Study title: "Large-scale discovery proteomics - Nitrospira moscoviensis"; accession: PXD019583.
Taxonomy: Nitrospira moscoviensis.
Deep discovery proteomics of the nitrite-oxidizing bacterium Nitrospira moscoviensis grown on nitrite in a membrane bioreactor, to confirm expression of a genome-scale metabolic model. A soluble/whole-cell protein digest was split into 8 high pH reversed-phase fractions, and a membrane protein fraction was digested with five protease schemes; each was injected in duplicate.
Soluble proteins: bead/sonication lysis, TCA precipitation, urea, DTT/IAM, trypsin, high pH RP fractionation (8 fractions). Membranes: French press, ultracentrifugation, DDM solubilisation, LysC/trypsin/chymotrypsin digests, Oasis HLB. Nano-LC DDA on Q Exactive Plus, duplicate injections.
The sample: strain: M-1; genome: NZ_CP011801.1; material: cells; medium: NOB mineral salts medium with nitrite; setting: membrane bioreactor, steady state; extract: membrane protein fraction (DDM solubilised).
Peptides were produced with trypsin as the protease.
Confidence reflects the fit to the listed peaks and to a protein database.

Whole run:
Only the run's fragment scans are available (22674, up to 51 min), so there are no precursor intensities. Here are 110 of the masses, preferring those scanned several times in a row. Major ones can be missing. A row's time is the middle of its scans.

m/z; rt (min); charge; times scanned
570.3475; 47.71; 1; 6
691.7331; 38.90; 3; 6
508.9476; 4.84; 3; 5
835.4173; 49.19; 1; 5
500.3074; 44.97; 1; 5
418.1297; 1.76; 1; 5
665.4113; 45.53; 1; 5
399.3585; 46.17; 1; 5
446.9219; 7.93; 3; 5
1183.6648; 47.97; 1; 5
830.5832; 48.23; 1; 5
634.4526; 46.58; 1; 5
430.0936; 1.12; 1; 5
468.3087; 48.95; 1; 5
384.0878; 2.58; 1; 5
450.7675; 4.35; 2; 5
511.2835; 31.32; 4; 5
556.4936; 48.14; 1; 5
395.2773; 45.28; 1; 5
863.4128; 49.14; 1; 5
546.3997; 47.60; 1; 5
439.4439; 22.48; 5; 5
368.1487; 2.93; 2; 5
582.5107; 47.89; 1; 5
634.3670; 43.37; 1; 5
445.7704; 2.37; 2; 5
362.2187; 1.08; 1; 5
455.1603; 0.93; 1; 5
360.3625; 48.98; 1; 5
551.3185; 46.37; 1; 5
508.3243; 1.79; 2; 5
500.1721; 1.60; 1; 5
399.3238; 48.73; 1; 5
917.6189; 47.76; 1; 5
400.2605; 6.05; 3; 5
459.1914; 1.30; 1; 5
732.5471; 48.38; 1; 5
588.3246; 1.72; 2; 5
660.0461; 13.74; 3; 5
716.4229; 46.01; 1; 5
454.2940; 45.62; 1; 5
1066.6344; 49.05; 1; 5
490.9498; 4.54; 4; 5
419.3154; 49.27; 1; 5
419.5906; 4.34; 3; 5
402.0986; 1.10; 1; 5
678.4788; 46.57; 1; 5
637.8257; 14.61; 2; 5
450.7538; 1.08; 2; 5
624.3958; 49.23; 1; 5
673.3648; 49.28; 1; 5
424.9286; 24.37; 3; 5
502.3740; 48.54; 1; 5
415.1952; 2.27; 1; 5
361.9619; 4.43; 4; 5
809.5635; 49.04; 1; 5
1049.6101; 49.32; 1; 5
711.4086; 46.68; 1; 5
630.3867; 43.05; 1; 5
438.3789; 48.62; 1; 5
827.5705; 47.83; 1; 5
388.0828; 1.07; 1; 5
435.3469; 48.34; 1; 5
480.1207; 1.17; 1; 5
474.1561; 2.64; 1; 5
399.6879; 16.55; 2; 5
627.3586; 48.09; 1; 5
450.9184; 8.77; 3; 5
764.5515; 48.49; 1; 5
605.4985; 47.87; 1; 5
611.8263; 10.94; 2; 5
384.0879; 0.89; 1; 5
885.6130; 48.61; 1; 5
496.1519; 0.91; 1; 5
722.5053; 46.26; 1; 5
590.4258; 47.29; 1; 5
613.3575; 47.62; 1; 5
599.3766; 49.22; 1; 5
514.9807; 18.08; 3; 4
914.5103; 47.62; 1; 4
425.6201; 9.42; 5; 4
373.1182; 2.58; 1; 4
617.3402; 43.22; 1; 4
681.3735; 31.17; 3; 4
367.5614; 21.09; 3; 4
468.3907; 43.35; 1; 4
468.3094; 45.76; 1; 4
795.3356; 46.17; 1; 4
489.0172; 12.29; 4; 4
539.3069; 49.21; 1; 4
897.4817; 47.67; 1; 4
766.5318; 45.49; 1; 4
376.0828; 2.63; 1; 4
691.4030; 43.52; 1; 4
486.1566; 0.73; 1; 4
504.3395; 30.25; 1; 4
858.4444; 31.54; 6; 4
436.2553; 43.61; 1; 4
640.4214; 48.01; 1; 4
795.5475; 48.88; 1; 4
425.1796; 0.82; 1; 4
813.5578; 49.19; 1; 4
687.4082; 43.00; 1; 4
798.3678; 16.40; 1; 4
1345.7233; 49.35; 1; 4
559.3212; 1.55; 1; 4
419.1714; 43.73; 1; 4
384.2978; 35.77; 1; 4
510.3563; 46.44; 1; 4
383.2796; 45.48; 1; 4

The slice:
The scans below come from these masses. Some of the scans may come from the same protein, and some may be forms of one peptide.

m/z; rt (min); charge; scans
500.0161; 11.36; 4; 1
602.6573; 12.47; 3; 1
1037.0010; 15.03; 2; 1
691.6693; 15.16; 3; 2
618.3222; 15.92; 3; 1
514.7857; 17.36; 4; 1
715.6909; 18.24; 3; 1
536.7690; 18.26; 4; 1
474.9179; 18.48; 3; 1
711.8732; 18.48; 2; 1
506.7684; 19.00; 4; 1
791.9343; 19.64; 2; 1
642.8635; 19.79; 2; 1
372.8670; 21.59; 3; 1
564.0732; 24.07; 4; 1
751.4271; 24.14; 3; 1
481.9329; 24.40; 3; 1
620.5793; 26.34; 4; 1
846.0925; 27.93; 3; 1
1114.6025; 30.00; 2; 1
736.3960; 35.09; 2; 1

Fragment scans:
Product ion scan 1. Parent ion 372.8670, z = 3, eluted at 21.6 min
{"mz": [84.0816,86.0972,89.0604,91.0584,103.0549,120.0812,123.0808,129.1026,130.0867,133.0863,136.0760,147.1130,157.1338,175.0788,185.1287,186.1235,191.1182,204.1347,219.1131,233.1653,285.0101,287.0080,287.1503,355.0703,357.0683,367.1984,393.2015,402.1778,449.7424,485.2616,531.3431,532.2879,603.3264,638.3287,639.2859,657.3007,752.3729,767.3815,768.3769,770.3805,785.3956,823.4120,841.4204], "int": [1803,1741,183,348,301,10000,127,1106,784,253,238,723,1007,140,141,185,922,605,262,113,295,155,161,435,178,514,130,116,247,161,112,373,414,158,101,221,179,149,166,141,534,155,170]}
ID: FALFRDYGK
P(correct): 99%
Assignments:
120.0812,F immonium
84.0816,K-NH3 immonium
86.0972,L/I immonium
129.1026,y_1-H2O
157.1338,internal-AL-CO
191.1182,a_2
130.0867,y_1-NH3
147.1130,y_1
204.1347,y_2
785.3956,y_6
367.1984,y_3
532.2879,internal-LFRD
219.1131,b_2
449.7424,y_7^2
136.0760,Y immonium
186.1235,y_2-H2O
485.2616,y_8^2
638.3287,y_5
767.3815,y_6-H2O
185.1287,internal-AL
393.2015,y_6^2

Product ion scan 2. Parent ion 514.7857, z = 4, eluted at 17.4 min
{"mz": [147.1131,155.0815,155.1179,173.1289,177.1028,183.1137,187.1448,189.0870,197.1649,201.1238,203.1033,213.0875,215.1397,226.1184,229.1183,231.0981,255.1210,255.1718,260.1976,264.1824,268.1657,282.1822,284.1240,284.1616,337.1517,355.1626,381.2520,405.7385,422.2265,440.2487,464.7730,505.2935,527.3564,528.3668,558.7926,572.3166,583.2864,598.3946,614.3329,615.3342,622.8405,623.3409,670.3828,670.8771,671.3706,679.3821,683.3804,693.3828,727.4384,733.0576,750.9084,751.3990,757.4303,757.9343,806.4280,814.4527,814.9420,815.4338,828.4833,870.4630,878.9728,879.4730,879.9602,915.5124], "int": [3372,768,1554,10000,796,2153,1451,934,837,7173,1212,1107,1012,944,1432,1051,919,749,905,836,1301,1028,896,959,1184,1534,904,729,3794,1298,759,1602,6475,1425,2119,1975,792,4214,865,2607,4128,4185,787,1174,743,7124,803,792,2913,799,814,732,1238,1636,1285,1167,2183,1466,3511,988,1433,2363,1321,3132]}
ID: VTVENGVLTLQGERRQEK
P(correct): 90%
Assignments:
173.1289,a_2
201.1238,b_2
679.3821,y_11^2
623.3409,y_10^2 isotope
622.8405,y_10^2
147.1131,y_1
879.4730,y_15^2 isotope
183.1137,b_2-H2O
572.3166,y_9^2
757.9343,y_13^2 isotope
878.9728,y_15^2
757.4303,y_13^2
814.4527,y_14^2
282.1822,b_3-H2O
870.4630,y_15-NH3^2
614.3329,y_10-NH3^2
670.3828,y_11-H2O^2

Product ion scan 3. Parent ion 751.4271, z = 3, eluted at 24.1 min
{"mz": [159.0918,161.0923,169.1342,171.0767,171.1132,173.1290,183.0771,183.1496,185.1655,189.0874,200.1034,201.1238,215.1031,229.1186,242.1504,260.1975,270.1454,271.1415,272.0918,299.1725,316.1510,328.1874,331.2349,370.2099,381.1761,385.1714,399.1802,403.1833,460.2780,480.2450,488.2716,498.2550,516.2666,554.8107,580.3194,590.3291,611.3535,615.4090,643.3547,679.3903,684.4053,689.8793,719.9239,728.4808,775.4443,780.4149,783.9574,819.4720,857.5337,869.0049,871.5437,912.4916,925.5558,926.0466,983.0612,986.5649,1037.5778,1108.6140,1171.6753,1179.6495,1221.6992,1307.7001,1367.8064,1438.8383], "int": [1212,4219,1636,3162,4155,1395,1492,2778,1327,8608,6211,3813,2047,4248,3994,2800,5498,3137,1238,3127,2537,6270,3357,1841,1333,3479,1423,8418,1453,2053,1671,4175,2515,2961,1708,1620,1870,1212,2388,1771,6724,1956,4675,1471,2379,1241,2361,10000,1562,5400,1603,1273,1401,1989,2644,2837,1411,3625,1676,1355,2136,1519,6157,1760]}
ID: STVDLVAQAPVGKDRAALEAIK
P(correct): 99%
Assignments:
819.4720,y_16^2
189.0874,b_2
403.1833,b_4
684.4053,y_13^2
328.1874,internal-VDL
200.1034,internal-AQ
1367.8064,y_13
270.1454,b_3-H2O
869.0049,y_17^2
719.9239,y_14^2
229.1186,internal-DL
161.0923,a_2
498.2550,b_5-H2O
171.1132,internal-VA
201.1238,internal-TV
385.1714,b_4-H2O
331.2349,y_3
171.0767,b_2-H2O
271.1415,internal-AQA
299.1725,internal-VAQ
986.5649,y_9
260.1975,y_2
983.0612,y_19^2
316.1510,internal-TVD
516.2666,b_5
775.4443,y_15-NH3^2
783.9574,y_15^2
215.1031,internal-VD
370.2099,internal-VAQA
1438.8383,y_14
1171.6753,y_11
488.2716,a_5
871.5437,y_8
460.2780,y_4
925.5558,y_18^2
173.1290,internal-TV-CO

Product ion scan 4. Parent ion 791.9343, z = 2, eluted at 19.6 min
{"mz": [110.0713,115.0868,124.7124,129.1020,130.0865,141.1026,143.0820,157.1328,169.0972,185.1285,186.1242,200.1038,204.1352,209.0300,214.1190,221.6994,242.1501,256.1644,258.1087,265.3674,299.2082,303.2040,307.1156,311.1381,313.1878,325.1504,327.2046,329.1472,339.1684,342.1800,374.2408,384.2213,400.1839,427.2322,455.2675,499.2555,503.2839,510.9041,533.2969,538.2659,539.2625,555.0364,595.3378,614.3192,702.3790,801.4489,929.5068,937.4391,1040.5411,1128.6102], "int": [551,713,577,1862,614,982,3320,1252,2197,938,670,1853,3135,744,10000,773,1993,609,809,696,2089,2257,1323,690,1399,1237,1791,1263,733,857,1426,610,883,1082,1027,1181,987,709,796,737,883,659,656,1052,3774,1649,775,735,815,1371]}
ID: no reliable match

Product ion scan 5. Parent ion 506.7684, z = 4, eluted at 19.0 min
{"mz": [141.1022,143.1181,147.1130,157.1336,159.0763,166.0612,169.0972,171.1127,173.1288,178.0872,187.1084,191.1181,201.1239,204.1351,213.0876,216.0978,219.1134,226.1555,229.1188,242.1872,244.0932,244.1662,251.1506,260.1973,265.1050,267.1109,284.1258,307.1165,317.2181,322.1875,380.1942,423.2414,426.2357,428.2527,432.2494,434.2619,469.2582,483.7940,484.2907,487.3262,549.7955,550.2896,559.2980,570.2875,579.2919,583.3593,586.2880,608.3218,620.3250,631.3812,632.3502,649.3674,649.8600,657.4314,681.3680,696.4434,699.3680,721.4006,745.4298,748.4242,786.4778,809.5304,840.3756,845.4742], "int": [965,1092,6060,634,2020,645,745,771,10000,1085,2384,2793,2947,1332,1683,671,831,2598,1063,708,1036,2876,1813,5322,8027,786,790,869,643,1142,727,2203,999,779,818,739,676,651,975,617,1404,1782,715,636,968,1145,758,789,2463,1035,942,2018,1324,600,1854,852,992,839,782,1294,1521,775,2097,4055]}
ID: FALHEQPDAGLPKGESSLK
P(correct): 99%
Assignments:
147.1130,y_1
260.1973,y_2
845.4742,y_8
191.1181,a_2
620.3250,y_6
423.2414,y_8^2
748.4242,y_7
322.1875,internal-ALH
244.0932,internal-DAG
219.1134,b_2
284.1258,internal-PDA
586.2880,internal-PKGESS
434.2619,y_4
380.1942,internal-LHE
242.1872,y_2-H2O
469.2582,b_4

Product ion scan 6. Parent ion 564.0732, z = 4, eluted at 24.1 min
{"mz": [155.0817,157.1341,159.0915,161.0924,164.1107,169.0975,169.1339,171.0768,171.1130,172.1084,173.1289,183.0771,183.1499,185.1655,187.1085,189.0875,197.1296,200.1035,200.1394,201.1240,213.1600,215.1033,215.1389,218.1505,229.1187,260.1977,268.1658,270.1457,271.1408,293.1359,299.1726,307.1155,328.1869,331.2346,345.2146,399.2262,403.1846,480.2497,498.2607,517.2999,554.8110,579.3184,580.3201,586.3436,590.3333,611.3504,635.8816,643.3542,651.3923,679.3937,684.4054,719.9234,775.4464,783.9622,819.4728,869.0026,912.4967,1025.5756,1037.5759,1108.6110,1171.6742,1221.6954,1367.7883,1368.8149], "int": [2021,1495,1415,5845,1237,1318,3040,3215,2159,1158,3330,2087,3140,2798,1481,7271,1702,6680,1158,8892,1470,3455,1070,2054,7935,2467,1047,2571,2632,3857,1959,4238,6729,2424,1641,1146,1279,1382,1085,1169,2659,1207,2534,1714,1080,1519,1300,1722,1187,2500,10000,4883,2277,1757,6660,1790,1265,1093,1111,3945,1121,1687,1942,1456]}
ID: STVDLVAQAPVGKDRAALEAIK with an M+1 precursor
P(correct): 99%
Assignments:
684.4054,y_13^2
189.0875,b_2
328.1869,internal-VDL
819.4728,y_16^2
161.0924,a_2
719.9234,y_14^2
171.0768,b_2-H2O
271.1408,internal-AQA
270.1457,b_3-H2O
260.1977,y_2
331.2346,y_3
775.4464,y_15-NH3^2
299.1726,internal-VAQ
869.0026,y_17^2
783.9622,y_15^2
586.3436,y_11^2
635.8816,y_12^2
403.1846,b_4
399.2262,internal-DLVA
1171.6742,y_11
498.2607,b_5-H2O
268.1658,internal-APV

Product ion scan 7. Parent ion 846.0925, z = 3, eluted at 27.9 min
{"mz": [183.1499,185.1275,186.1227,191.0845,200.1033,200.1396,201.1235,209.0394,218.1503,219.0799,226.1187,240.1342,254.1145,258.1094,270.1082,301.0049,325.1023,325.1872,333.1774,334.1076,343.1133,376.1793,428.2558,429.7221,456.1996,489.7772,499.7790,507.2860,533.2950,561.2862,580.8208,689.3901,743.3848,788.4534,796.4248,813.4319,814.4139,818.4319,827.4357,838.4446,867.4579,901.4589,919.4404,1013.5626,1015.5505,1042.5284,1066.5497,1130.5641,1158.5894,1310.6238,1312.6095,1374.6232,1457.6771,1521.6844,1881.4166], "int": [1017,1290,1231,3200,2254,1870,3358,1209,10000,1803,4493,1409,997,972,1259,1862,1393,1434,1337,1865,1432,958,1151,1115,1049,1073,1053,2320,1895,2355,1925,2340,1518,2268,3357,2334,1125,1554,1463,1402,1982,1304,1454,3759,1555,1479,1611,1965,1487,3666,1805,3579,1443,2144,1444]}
ID: M(+15.99)ADLDVRVVDEDFPQVKEVDAK with an M+2 precursor
P(correct): 90%
Assignments:
218.1503,y_2
226.1187,internal-PQ
1013.5626,y_9
1310.6238,b_12-CH4SO
1374.6232,b_12
201.1235,y_2-NH3
191.0845,a_2
561.2862,y_5
689.3901,y_6
507.2860,y_9^2
788.4534,y_7
1521.6844,b_13
580.8208,y_10^2
200.1396,y_2-H2O
334.1076,b_3
219.0799,b_2
1066.5497,b_10-CH4SO
1158.5894,y_20^2
325.1872,internal-PQV
333.1774,y_3
270.1082,b_3-CH4SO

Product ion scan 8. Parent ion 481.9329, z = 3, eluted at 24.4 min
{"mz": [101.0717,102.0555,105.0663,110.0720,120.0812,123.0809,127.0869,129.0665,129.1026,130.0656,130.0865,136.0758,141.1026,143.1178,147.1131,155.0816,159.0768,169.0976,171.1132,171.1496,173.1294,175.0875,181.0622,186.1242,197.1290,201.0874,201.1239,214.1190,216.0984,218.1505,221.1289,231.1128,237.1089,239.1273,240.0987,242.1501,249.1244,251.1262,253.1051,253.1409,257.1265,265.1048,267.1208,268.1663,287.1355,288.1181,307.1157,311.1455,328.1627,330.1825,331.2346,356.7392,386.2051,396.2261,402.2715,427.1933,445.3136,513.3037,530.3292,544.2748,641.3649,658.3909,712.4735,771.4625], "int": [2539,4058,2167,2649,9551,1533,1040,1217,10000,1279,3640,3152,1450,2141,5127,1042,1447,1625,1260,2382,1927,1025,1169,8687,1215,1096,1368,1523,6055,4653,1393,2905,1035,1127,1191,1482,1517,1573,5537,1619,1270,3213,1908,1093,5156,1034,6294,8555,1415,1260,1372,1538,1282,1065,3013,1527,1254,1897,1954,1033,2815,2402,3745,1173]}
ID: SQAVSAEIQQALAK
P(correct): 99%
Assignments:
129.1026,y_1-H2O
216.0984,b_2
287.1355,b_3
147.1131,y_1
218.1505,y_2
102.0555,E immonium
130.0865,y_1-NH3
402.2715,y_4
641.3649,y_6-NH3
101.0717,Q immonium
658.3909,y_6
530.3292,y_5
513.3037,y_5-NH3
328.1627,internal-QQA
331.2346,y_3
201.1239,y_2-NH3
386.2051,b_4
288.1181,internal-SAE
544.2748,b_6

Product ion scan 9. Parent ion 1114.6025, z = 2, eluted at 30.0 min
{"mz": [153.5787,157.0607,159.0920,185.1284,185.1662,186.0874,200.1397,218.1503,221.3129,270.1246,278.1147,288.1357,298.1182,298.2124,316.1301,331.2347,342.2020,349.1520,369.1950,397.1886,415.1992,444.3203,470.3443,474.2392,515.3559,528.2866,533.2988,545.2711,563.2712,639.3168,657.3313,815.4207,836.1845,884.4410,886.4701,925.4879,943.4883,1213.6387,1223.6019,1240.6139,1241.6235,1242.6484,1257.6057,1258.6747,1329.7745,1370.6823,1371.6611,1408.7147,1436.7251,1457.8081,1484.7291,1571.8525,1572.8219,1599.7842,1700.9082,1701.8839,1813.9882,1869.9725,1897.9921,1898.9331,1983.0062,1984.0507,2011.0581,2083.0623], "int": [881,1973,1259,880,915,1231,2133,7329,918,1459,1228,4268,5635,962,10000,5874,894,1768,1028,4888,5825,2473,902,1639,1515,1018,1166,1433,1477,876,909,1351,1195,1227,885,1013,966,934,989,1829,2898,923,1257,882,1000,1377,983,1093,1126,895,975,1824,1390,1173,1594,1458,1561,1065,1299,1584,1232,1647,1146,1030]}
ID: EWVLENQANRPVYNALLAK
P(correct): 99%
Assignments:
316.1301,b_2
218.1503,y_2
331.2347,y_3
415.1992,b_3
298.1182,b_2-H2O
397.1886,b_3-H2O
288.1357,a_2
444.3203,y_4
200.1397,y_2-H2O
1240.6139,b_10
1571.8525,y_14
349.1520,internal-YNA
474.2392,internal-PVYN
1700.9082,y_15
1813.9882,y_16
515.3559,y_5
545.2711,internal-PVYNA
1897.9921,b_16
159.0920,W immonium
186.0874,internal-AN
278.1147,internal-YN
884.4410,b_15-NH3^2
1599.7842,b_13
2011.0581,b_17
1436.7251,b_12
1869.9725,a_16
528.2866,b_4
1329.7745,y_12
1223.6019,b_10-NH3
298.2124,internal-ALL
657.3313,b_5
1457.8081,y_13
342.2020,internal-VLE
185.1284,internal-AL
639.3168,b_5-H2O

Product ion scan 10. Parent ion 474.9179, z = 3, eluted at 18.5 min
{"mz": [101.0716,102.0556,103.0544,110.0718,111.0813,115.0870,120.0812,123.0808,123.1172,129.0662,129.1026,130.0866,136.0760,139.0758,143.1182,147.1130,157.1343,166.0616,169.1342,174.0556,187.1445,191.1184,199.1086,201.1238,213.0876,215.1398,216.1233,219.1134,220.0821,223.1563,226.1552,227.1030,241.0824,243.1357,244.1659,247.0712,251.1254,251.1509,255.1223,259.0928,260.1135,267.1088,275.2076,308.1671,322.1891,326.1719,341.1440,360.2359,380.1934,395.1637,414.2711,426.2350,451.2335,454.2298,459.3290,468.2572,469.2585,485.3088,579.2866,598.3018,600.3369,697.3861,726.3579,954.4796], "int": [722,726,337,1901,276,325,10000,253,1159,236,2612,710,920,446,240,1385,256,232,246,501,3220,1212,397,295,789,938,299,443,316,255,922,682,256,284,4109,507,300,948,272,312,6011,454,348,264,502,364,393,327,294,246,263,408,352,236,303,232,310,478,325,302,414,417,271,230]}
Compared with scan 5, the neutral mass is about 601.31 Da lighter. Recurring here: scan 5's b_2, b_4 and y_1. Moved by the same mass: that scan's y_8 to 244.1659 (y_2 here).
ID: FALHEQPDAGLPK
P(correct): 99%
Assignments:
120.0812,F immonium
244.1659,y_2
129.1026,y_1-H2O
110.0718,H immonium
147.1130,y_1
191.1184,a_2
251.1509,internal-LH
226.1552,y_2-H2O
213.0876,internal-PD
102.0556,E immonium
101.0716,Q immonium
130.0866,y_1-NH3
322.1891,internal-ALH
485.3088,y_5
267.1088,internal-HE
219.1134,b_2
697.3861,y_7
600.3369,y_6
341.1440,internal-QPD
451.2335,internal-ALHE
469.2585,b_4
598.3018,b_5
380.1934,internal-LHE
726.3579,b_6
414.2711,y_4
223.1563,internal-LH-CO
454.2298,internal-PDAGL
129.0662,internal-AG

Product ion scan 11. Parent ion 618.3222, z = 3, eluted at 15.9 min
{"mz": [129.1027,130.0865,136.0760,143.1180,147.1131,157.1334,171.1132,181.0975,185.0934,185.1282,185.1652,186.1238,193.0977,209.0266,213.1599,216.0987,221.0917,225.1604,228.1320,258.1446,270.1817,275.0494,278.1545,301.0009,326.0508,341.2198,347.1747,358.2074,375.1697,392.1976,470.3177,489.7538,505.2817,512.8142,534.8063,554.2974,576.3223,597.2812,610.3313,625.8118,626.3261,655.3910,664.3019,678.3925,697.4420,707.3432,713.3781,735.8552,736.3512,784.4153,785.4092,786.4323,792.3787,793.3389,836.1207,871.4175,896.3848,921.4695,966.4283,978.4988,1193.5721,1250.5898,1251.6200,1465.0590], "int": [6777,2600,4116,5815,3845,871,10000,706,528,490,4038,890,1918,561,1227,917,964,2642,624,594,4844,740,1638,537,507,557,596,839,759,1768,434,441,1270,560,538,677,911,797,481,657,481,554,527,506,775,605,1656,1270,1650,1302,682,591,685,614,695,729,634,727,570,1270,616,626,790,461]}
ID: VAVIGYGSQGHAHALNMK
P(correct): 99%
Assignments:
171.1132,b_2
129.1027,y_1-H2O
143.1180,a_2
270.1817,b_3
136.0760,Y immonium
185.1652,internal-VI-CO
147.1131,y_1
130.0865,y_1-NH3
193.0977,internal-GY-CO
392.1976,y_3
713.3781,y_6
736.3512,y_14^2 isotope
278.1545,y_2
784.4153,y_7
505.2817,y_4
735.8552,y_14^2
978.4988,y_9
213.1599,internal-VI
221.0917,internal-GY
216.0987,internal-SQ
576.3223,y_5
157.1334,internal-AL-CO
375.1697,y_3-NH3
921.4695,y_8
792.3787,y_15^2
625.8118,y_12^2
1250.5898,y_12
1193.5721,y_11
707.3432,y_13^2
341.2198,internal-AVIG
185.1282,internal-AL
489.7538,y_9^2

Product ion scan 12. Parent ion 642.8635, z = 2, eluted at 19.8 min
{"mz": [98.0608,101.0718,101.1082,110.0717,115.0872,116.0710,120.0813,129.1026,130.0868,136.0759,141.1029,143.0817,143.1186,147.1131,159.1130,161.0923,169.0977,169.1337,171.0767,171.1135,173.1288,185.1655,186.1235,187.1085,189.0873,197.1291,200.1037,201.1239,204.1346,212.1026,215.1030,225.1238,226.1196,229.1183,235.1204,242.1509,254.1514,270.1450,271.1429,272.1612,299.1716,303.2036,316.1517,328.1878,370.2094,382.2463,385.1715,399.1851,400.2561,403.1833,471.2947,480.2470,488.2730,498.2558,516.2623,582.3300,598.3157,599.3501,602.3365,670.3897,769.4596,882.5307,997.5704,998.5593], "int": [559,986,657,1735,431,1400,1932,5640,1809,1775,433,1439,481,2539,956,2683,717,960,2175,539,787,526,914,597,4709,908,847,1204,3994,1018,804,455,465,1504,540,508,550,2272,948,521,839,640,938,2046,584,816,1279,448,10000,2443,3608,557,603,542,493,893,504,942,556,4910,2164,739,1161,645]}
Relative to scan 3, this peptide measures about 967.55 Da lighter. The peaks in common include scan 3's b_2, b_4 and b_5. Shifted by that mass: that scan's y_11 to 204.1346 (y_2 here), y_13 to 400.2561 (y_4 here), y_14 to 471.2947 (y_5 here).
ID: STVDLVAQAPVGK
P(correct): 99%
Assignments:
400.2561,y_4
129.1026,y_1-H2O
670.3897,y_7
189.0873,b_2
204.1346,y_2
471.2947,y_5
161.0923,a_2
147.1131,y_1
403.1833,b_4
270.1450,b_3-H2O
171.0767,b_2-H2O
769.4596,y_8
328.1878,internal-VDL
130.0868,y_1-NH3
229.1183,internal-DL
385.1715,b_4-H2O
201.1239,internal-TV
997.5704,y_10
101.0718,Q immonium
169.1337,internal-PV-CO
271.1429,internal-AQA
599.3501,y_6
316.1517,internal-TVD
186.1235,y_2-H2O
197.1291,internal-PV
582.3300,y_6-NH3
200.1037,internal-AQ
299.1716,internal-VAQ
382.2463,y_4-H2O
215.1030,internal-VD
173.1288,internal-TV-CO
169.0977,internal-AP
101.1082,K immonium
303.2036,y_3
488.2730,a_5
187.1085,y_2-NH3
370.2094,internal-VAQA
254.1514,internal-PVG
498.2558,b_5-H2O
171.1135,internal-VA
516.2623,b_5
143.1186,internal-VA-CO
141.1029,internal-AP-CO

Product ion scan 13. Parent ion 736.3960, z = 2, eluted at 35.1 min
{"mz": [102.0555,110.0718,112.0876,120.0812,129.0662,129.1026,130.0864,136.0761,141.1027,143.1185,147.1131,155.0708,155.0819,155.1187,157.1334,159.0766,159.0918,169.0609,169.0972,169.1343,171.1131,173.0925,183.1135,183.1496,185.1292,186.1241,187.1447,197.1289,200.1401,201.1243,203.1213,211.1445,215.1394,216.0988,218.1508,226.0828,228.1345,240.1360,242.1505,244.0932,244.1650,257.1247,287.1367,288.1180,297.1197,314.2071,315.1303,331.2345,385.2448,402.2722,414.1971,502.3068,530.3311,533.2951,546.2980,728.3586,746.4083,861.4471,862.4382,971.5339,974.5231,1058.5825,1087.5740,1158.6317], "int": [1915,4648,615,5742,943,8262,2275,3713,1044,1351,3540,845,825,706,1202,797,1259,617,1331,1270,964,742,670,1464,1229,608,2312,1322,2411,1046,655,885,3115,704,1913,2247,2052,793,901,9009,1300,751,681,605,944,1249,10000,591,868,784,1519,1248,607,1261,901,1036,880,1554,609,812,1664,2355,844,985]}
Relative to scan 8, the neutral mass is about 28.00 Da heavier. The peaks in common include scan 8's y_1, y_2, y_3, y_4 and y_5. Moved by the same mass: that scan's b_2 to 244.0932, b_3 to 315.1303, b_4 to 414.1971.
ID: (+27.99)-SQAVSAEIQQALAK
P(correct): 90%
Assignments:
315.1303,b_3
244.0932,b_2
129.1026,y_1-H2O
147.1131,y_1
200.1401,y_2-H2O
1058.5825,y_10
130.0864,y_1-NH3
226.0828,b_2-H2O
102.0555,E immonium
218.1508,y_2
414.1971,b_4
314.2071,y_3-NH3
201.1243,y_2-NH3
297.1197,b_3-H2O
385.2448,y_4-NH3
402.2722,y_4
216.0988,a_2
287.1367,a_3
530.3311,y_5
288.1180,internal-SAE
331.2345,y_3

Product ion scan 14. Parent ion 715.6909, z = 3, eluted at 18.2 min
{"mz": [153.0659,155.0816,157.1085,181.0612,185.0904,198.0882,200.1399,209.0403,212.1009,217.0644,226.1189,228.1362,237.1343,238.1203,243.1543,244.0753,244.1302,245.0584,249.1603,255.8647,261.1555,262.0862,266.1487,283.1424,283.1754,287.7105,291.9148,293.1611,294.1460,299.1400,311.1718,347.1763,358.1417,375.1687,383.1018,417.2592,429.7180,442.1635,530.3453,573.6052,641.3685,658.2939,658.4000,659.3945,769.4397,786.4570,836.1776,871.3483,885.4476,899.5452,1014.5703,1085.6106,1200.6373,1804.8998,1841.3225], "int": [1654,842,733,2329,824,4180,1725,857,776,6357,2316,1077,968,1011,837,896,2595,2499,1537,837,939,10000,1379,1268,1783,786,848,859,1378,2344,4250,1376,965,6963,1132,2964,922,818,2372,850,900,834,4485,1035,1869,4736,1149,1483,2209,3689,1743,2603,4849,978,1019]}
ID: M(+15.99)NIYYDKDADIQQIRNK with an M+1 precursor
P(correct): 99%
Assignments:
262.0862,b_2
375.1687,b_3
1200.6373,y_10
786.4570,y_6
658.4000,y_5
311.1718,b_3-CH4SO
198.0882,b_2-CH4SO
899.5452,y_7
417.2592,y_3
1085.6106,y_9
244.1302,y_2-NH3
245.0584,b_2-NH3
530.3453,y_4
885.4476,y_14^2
769.4397,y_6-NH3
1014.5703,y_8
200.1399,internal-NI-CO
347.1763,a_3
228.1362,internal-NI
358.1417,b_3-NH3
261.1555,y_2
641.3685,y_5-NH3
244.0753,b_2-H2O
442.1635,internal-YYD

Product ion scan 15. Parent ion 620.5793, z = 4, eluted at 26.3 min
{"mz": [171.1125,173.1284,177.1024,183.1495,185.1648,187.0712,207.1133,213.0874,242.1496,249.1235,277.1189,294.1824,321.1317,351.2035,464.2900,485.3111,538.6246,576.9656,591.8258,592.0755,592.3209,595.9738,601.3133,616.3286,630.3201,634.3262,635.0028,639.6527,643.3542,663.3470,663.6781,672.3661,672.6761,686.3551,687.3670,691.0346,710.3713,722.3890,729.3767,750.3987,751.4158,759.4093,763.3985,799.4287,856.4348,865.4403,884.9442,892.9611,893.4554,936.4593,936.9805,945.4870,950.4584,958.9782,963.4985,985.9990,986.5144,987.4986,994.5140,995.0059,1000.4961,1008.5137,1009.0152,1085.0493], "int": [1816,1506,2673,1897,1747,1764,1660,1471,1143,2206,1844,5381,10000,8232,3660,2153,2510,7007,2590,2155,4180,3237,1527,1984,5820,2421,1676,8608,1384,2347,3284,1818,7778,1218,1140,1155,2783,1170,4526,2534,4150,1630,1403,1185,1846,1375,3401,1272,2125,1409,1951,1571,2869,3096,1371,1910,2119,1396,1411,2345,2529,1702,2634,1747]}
ID: unassigned

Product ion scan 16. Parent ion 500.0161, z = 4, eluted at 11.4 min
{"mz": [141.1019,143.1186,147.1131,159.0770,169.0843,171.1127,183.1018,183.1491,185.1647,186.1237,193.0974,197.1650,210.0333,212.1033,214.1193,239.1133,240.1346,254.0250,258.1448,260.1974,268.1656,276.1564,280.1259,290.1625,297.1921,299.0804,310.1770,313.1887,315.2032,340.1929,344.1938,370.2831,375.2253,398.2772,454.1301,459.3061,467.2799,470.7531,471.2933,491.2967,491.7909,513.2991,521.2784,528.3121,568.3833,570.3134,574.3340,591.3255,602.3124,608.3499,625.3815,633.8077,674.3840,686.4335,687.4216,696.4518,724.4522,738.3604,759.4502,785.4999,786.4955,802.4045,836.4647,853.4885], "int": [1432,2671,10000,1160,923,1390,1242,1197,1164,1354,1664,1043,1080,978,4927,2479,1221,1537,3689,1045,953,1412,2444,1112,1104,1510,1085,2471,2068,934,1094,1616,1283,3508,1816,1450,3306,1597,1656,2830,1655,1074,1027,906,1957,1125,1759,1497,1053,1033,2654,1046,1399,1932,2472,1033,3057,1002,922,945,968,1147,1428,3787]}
ID: KVAVIGYGSQGHAHALNM(+15.99)K
P(correct): 90%
Assignments:
147.1131,y_1
398.2772,b_4
568.3833,b_6
370.2831,a_4
141.1019,b_3-H2O^2
344.1938,y_3-CH4SO
633.8077,y_12^2
521.2784,y_4
528.3121,y_5-CH4SO

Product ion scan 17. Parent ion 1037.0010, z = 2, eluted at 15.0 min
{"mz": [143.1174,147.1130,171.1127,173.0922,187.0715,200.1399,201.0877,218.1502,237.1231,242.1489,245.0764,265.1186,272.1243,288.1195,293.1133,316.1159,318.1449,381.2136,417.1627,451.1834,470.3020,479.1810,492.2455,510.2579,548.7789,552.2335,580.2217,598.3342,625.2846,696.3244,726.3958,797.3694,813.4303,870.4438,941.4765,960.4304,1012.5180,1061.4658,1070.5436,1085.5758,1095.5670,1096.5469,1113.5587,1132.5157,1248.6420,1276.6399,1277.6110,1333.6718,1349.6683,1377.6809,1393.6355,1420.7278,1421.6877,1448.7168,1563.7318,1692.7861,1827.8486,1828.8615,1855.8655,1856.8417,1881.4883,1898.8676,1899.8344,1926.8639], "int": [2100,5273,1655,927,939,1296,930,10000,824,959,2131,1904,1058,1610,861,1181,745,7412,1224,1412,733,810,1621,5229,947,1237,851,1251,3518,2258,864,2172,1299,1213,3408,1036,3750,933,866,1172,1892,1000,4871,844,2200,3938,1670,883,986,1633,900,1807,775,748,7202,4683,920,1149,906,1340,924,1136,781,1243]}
ID: AVAEARQSGAATYTADEYAK
P(correct): 99%
Assignments:
218.1502,y_2
381.2136,y_3
1563.7318,b_16
147.1130,y_1
510.2579,y_4
1113.5587,b_12
1692.7861,b_17
1276.6399,b_13
1012.5180,b_11
625.2846,y_5
941.4765,b_10
696.3244,y_6
1248.6420,a_13
797.3694,y_7
245.0764,internal-DE
143.1174,a_2
265.1186,internal-TY
1095.5670,b_12-H2O
1420.7278,a_15
171.1127,b_2
1377.6809,b_14
492.2455,y_4-H2O
288.1195,internal-TAD
451.1834,internal-YTAD
813.4303,b_8
200.1399,y_2-H2O
598.3342,b_6
1926.8639,b_19
417.1627,internal-TADE
870.4438,b_9
316.1159,internal-ADE
1085.5758,a_12
1828.8615,a_18 isotope
272.1243,internal-AEA
960.4304,y_8
1096.5469,b_12-NH3
242.1489,b_3
548.7789,b_12-NH3^2
187.0715,internal-AD
1061.4658,y_9
201.0877,internal-AE
173.0922,internal-AT
1827.8486,a_18
1855.8655,b_18
726.3958,b_7
293.1133,internal-EY
1132.5157,y_10
237.1231,internal-TY-CO
479.1810,internal-ADEY
1448.7168,b_15

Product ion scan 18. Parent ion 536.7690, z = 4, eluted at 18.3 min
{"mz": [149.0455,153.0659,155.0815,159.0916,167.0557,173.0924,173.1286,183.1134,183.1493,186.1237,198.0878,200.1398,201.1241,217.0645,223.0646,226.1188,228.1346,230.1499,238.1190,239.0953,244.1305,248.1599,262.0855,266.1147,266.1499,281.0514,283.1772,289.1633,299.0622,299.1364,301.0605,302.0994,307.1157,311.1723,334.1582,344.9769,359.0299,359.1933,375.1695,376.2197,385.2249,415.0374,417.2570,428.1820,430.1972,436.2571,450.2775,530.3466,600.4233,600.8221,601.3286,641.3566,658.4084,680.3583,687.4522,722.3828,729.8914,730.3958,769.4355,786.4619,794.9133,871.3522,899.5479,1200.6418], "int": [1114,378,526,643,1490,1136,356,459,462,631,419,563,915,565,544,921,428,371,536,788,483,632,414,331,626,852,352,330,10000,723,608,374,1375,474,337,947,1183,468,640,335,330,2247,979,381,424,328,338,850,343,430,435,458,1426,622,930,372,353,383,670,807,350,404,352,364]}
ID: M(+15.99)NIYYDKDADIQQIRNK
P(correct): 99%
Assignments:
658.4084,y_5
417.2570,y_3
530.3466,y_4
786.4619,y_6
769.4355,y_6-NH3
375.1695,b_3
244.1305,y_2-NH3
311.1723,b_3-CH4SO
601.3286,y_10^2 isotope
600.8221,y_10^2
198.0878,b_2-CH4SO
262.0855,b_2
722.3828,y_12^2
1200.6418,y_10
899.5479,y_7
794.9133,y_13-H2O^2
450.2775,y_7^2
385.2249,y_6-NH3^2

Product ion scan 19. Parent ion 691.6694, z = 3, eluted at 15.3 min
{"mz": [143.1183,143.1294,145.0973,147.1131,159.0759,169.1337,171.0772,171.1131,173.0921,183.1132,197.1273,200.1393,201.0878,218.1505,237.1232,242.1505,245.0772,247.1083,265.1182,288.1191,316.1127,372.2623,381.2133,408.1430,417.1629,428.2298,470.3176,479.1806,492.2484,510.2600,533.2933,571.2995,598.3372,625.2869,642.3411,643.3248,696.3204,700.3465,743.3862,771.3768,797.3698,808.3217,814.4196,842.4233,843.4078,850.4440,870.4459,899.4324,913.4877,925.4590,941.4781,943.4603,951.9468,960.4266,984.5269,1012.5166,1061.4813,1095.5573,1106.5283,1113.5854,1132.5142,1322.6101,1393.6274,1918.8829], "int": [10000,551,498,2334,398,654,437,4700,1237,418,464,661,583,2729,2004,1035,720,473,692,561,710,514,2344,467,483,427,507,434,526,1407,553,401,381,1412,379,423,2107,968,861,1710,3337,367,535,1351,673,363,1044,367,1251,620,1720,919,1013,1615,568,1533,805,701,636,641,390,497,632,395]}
The same neutral mass as scan 17, in a different charge state and at about the same time. Recurring here: that scan's y_3, y_4, y_5, y_6, y_7, y_8, y_9 and y_10.
ID: AVAEARQSGAATYTADEYAK
P(correct): 99%
Assignments:
143.1183,a_2
171.1131,b_2
797.3698,y_7
218.1505,y_2
381.2133,y_3
147.1131,y_1
696.3204,y_6
237.1232,internal-TY-CO
941.4781,b_10
960.4266,y_8
1012.5166,b_11
625.2869,y_5
510.2600,y_4
913.4877,a_10
173.0921,internal-AT
870.4459,b_9
242.1505,b_3
951.9468,y_18^2
1061.4813,y_9
245.0772,internal-DE
316.1127,internal-ADE
1095.5573,b_12-H2O
265.1182,internal-TY
200.1393,y_2-H2O
201.0878,internal-AE
984.5269,a_11
288.1191,internal-TAD
492.2484,y_4-H2O
145.0973,internal-AT-CO
417.1629,internal-TADE
247.1083,internal-TY-H2O
408.1430,internal-DEY
479.1806,internal-ADEY
1132.5142,y_10
598.3372,b_6

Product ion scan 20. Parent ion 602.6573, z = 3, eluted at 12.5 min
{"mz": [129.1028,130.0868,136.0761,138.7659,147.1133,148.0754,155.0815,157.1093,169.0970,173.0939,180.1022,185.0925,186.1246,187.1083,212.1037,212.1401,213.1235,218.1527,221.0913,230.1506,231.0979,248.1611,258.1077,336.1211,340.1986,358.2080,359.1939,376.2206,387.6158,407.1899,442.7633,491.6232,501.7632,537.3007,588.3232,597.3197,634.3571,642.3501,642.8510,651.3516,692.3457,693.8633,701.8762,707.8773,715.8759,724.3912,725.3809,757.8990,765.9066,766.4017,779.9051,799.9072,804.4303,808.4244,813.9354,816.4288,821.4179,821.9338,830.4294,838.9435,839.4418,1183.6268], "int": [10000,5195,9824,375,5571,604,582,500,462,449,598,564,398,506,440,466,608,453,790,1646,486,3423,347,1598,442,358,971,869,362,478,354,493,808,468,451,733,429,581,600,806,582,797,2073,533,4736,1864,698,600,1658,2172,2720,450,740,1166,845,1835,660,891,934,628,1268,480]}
ID: YGDVTRGPRVVTEQTK
P(correct): 99%
Assignments:
129.1028,y_1-H2O
136.0761,Y immonium
147.1133,y_1
130.0868,y_1-NH3
715.8759,b_13^2
248.1611,y_2
779.9051,b_14^2
230.1506,y_2-H2O
336.1211,b_3
359.1939,y_3-NH3
830.4294,b_15^2
376.2206,y_3
501.7632,b_9^2
651.3516,b_12^2
221.0913,b_2
821.4179,b_15-H2O^2
642.8510,b_12-NH3^2
180.1022,y_3-NH3^2
692.3457,b_6
155.0815,internal-GP
642.3501,b_12-H2O^2
231.0979,internal-TE
1183.6268,b_11-NH3
358.2080,y_3-H2O
258.1077,internal-EQ

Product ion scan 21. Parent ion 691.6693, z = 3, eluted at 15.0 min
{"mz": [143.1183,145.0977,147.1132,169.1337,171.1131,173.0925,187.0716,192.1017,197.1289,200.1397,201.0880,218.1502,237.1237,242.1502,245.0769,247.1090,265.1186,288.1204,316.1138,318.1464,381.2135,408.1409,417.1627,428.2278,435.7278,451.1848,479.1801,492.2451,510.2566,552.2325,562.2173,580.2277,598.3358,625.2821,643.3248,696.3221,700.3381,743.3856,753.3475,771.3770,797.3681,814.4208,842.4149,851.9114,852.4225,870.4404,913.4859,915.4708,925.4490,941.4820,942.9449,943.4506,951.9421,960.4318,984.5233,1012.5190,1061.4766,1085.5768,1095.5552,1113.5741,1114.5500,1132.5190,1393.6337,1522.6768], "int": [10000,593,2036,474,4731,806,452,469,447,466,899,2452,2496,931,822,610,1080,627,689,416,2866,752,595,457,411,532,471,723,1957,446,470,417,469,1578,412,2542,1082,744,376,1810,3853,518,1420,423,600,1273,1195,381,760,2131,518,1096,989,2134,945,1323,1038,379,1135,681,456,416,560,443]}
The same precursor as scan 19 and at about the same time. Shared peaks include scan 19's y_4, y_5, y_6, y_7, y_8, y_9, y_10 and y_18^2.
ID: AVAEARQSGAATYTADEYAK
P(correct): 99%
Assignments:
143.1183,a_2
171.1131,b_2
797.3681,y_7
381.2135,y_3
696.3221,y_6
237.1237,internal-TY-CO
218.1502,y_2
960.4318,y_8
941.4820,b_10
147.1132,y_1
510.2566,y_4
625.2821,y_5
1012.5190,b_11
870.4404,b_9
913.4859,a_10
1095.5552,b_12-H2O
943.4506,y_18-H2O^2 isotope
265.1186,internal-TY
1061.4766,y_9
951.9421,y_18^2
984.5233,a_11
242.1502,b_3
201.0880,internal-AE
245.0769,internal-DE
173.0925,internal-AT
408.1409,internal-DEY
492.2451,y_4-H2O
316.1138,internal-ADE
1113.5741,b_12
288.1204,internal-TAD
247.1090,internal-TY-H2O
417.1627,internal-TADE
145.0977,internal-AT-CO
451.1848,internal-YTAD
942.9449,y_18-H2O^2
479.1801,internal-ADEY
598.3358,b_6
200.1397,y_2-H2O
428.2278,internal-AEAR
187.0716,internal-AD
851.9114,y_16^2
1132.5190,y_10
435.7278,b_9^2
1085.5768,a_12

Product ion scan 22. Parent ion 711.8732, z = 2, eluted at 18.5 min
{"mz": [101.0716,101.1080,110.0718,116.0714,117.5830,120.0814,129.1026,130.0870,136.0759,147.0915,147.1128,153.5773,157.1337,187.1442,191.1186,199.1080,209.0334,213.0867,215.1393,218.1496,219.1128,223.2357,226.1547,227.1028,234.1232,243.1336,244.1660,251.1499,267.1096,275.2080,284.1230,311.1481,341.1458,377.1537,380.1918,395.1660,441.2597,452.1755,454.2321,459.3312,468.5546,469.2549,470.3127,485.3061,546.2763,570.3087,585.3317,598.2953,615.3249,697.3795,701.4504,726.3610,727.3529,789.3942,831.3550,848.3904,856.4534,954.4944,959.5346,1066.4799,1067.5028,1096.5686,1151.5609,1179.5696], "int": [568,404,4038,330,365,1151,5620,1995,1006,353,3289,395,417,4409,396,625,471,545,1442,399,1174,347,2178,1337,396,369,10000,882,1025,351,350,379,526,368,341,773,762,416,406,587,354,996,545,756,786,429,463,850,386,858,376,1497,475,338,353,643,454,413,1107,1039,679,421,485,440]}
The same neutral mass as scan 10, in a different charge state and at about the same time. The peaks in common include that scan's b_2, b_4, b_5, b_6, y_1, y_2, y_5 and y_7.
ID: FALHEQPDAGLPK
P(correct): 99%
Assignments:
244.1660,y_2
129.1026,y_1-H2O
110.0718,H immonium
147.1128,y_1
226.1547,y_2-H2O
130.0870,y_1-NH3
726.3610,b_6
219.1128,b_2
120.0814,F immonium
1066.4799,b_10
267.1096,internal-HE
469.2549,b_4
251.1499,internal-LH
697.3795,y_7
598.2953,b_5
546.2763,y_10^2
395.1660,internal-HEQ
441.2597,a_4
485.3061,y_5
101.0716,Q immonium
213.0867,internal-PD
341.1458,internal-QPD
1179.5696,b_11
954.4944,y_9
454.2321,internal-PDAGL
101.1080,K immonium
191.1186,a_2
377.1537,internal-HEQ-H2O
284.1230,internal-PDA
380.1918,internal-LHE

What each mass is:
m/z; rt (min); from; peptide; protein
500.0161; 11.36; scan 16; KVAVIGYGSQGHAHALNM(+15.99)K; ilvC
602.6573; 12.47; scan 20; YGDVTRGPRVVTEQTK; ilvC
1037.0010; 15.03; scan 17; AVAEARQSGAATYTADEYAK; DUF4398 domain-containing protein (A0A0K2G6Y9)
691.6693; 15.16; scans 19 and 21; AVAEARQSGAATYTADEYAK; DUF4398 domain-containing protein (A0A0K2G6Y9)
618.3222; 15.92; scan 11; VAVIGYGSQGHAHALNMK; ilvC
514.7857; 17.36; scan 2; VTVENGVLTLQGERRQEK; Heat shock protein, Hsp20 family (A0A0K2GC20)
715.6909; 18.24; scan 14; M(+15.99)NIYYDKDADIQQIRNK with an M+1 precursor; ilvC
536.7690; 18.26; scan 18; M(+15.99)NIYYDKDADIQQIRNK; ilvC
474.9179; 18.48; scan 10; FALHEQPDAGLPK; TRAM domain-containing protein (A0A0K2GFY0)
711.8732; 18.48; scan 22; FALHEQPDAGLPK; TRAM domain-containing protein (A0A0K2GFY0)
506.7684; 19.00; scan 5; FALHEQPDAGLPKGESSLK; TRAM domain-containing protein (A0A0K2GFY0)
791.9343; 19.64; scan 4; unlabelled; -
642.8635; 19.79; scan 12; STVDLVAQAPVGK; DUF4398 domain-containing protein (A0A0K2G6Y9)
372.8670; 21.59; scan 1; FALFRDYGK; DUF4398 domain-containing protein (A0A0K2G6Y9)
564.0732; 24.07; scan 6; STVDLVAQAPVGKDRAALEAIK with an M+1 precursor; DUF4398 domain-containing protein (A0A0K2G6Y9)
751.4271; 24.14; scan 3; STVDLVAQAPVGKDRAALEAIK; DUF4398 domain-containing protein (A0A0K2G6Y9)
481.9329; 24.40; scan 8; SQAVSAEIQQALAK; DUF4398 domain-containing protein (A0A0K2G6Y9)
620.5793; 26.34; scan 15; unlabelled; -
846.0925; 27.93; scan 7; M(+15.99)ADLDVRVVDEDFPQVKEVDAK with an M+2 precursor; TRAM domain-containing protein (A0A0K2GFY0)
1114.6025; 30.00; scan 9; EWVLENQANRPVYNALLAK; ilvC
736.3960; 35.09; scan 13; (+27.99)-SQAVSAEIQQALAK; DUF4398 domain-containing protein (A0A0K2G6Y9)

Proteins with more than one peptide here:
- Scans 1, 3, 6, 8, 12, 13, 17, 19 and 21: 5 peptides of DUF4398 domain-containing protein (NITMOv2_0279, A0A0K2G6Y9). These scans cover residues 35-54, 73-81, 124-145 and 181-194 of its 206 residues.
- Scans 5, 7, 10 and 22: 3 peptides of TRAM domain-containing protein (NITMOv2_3471, A0A0K2GFY0). These scans cover residues 118-136 and 199-220 of its 341 residues.
- Scans 9, 11, 14, 16, 18 and 20: 5 peptides of Ketol-acid reductoisomerase (NADP(+)) (ilvC, A0A0K2G8M2). These scans cover residues 1-36, 255-270 and 288-306 of its 337 residues.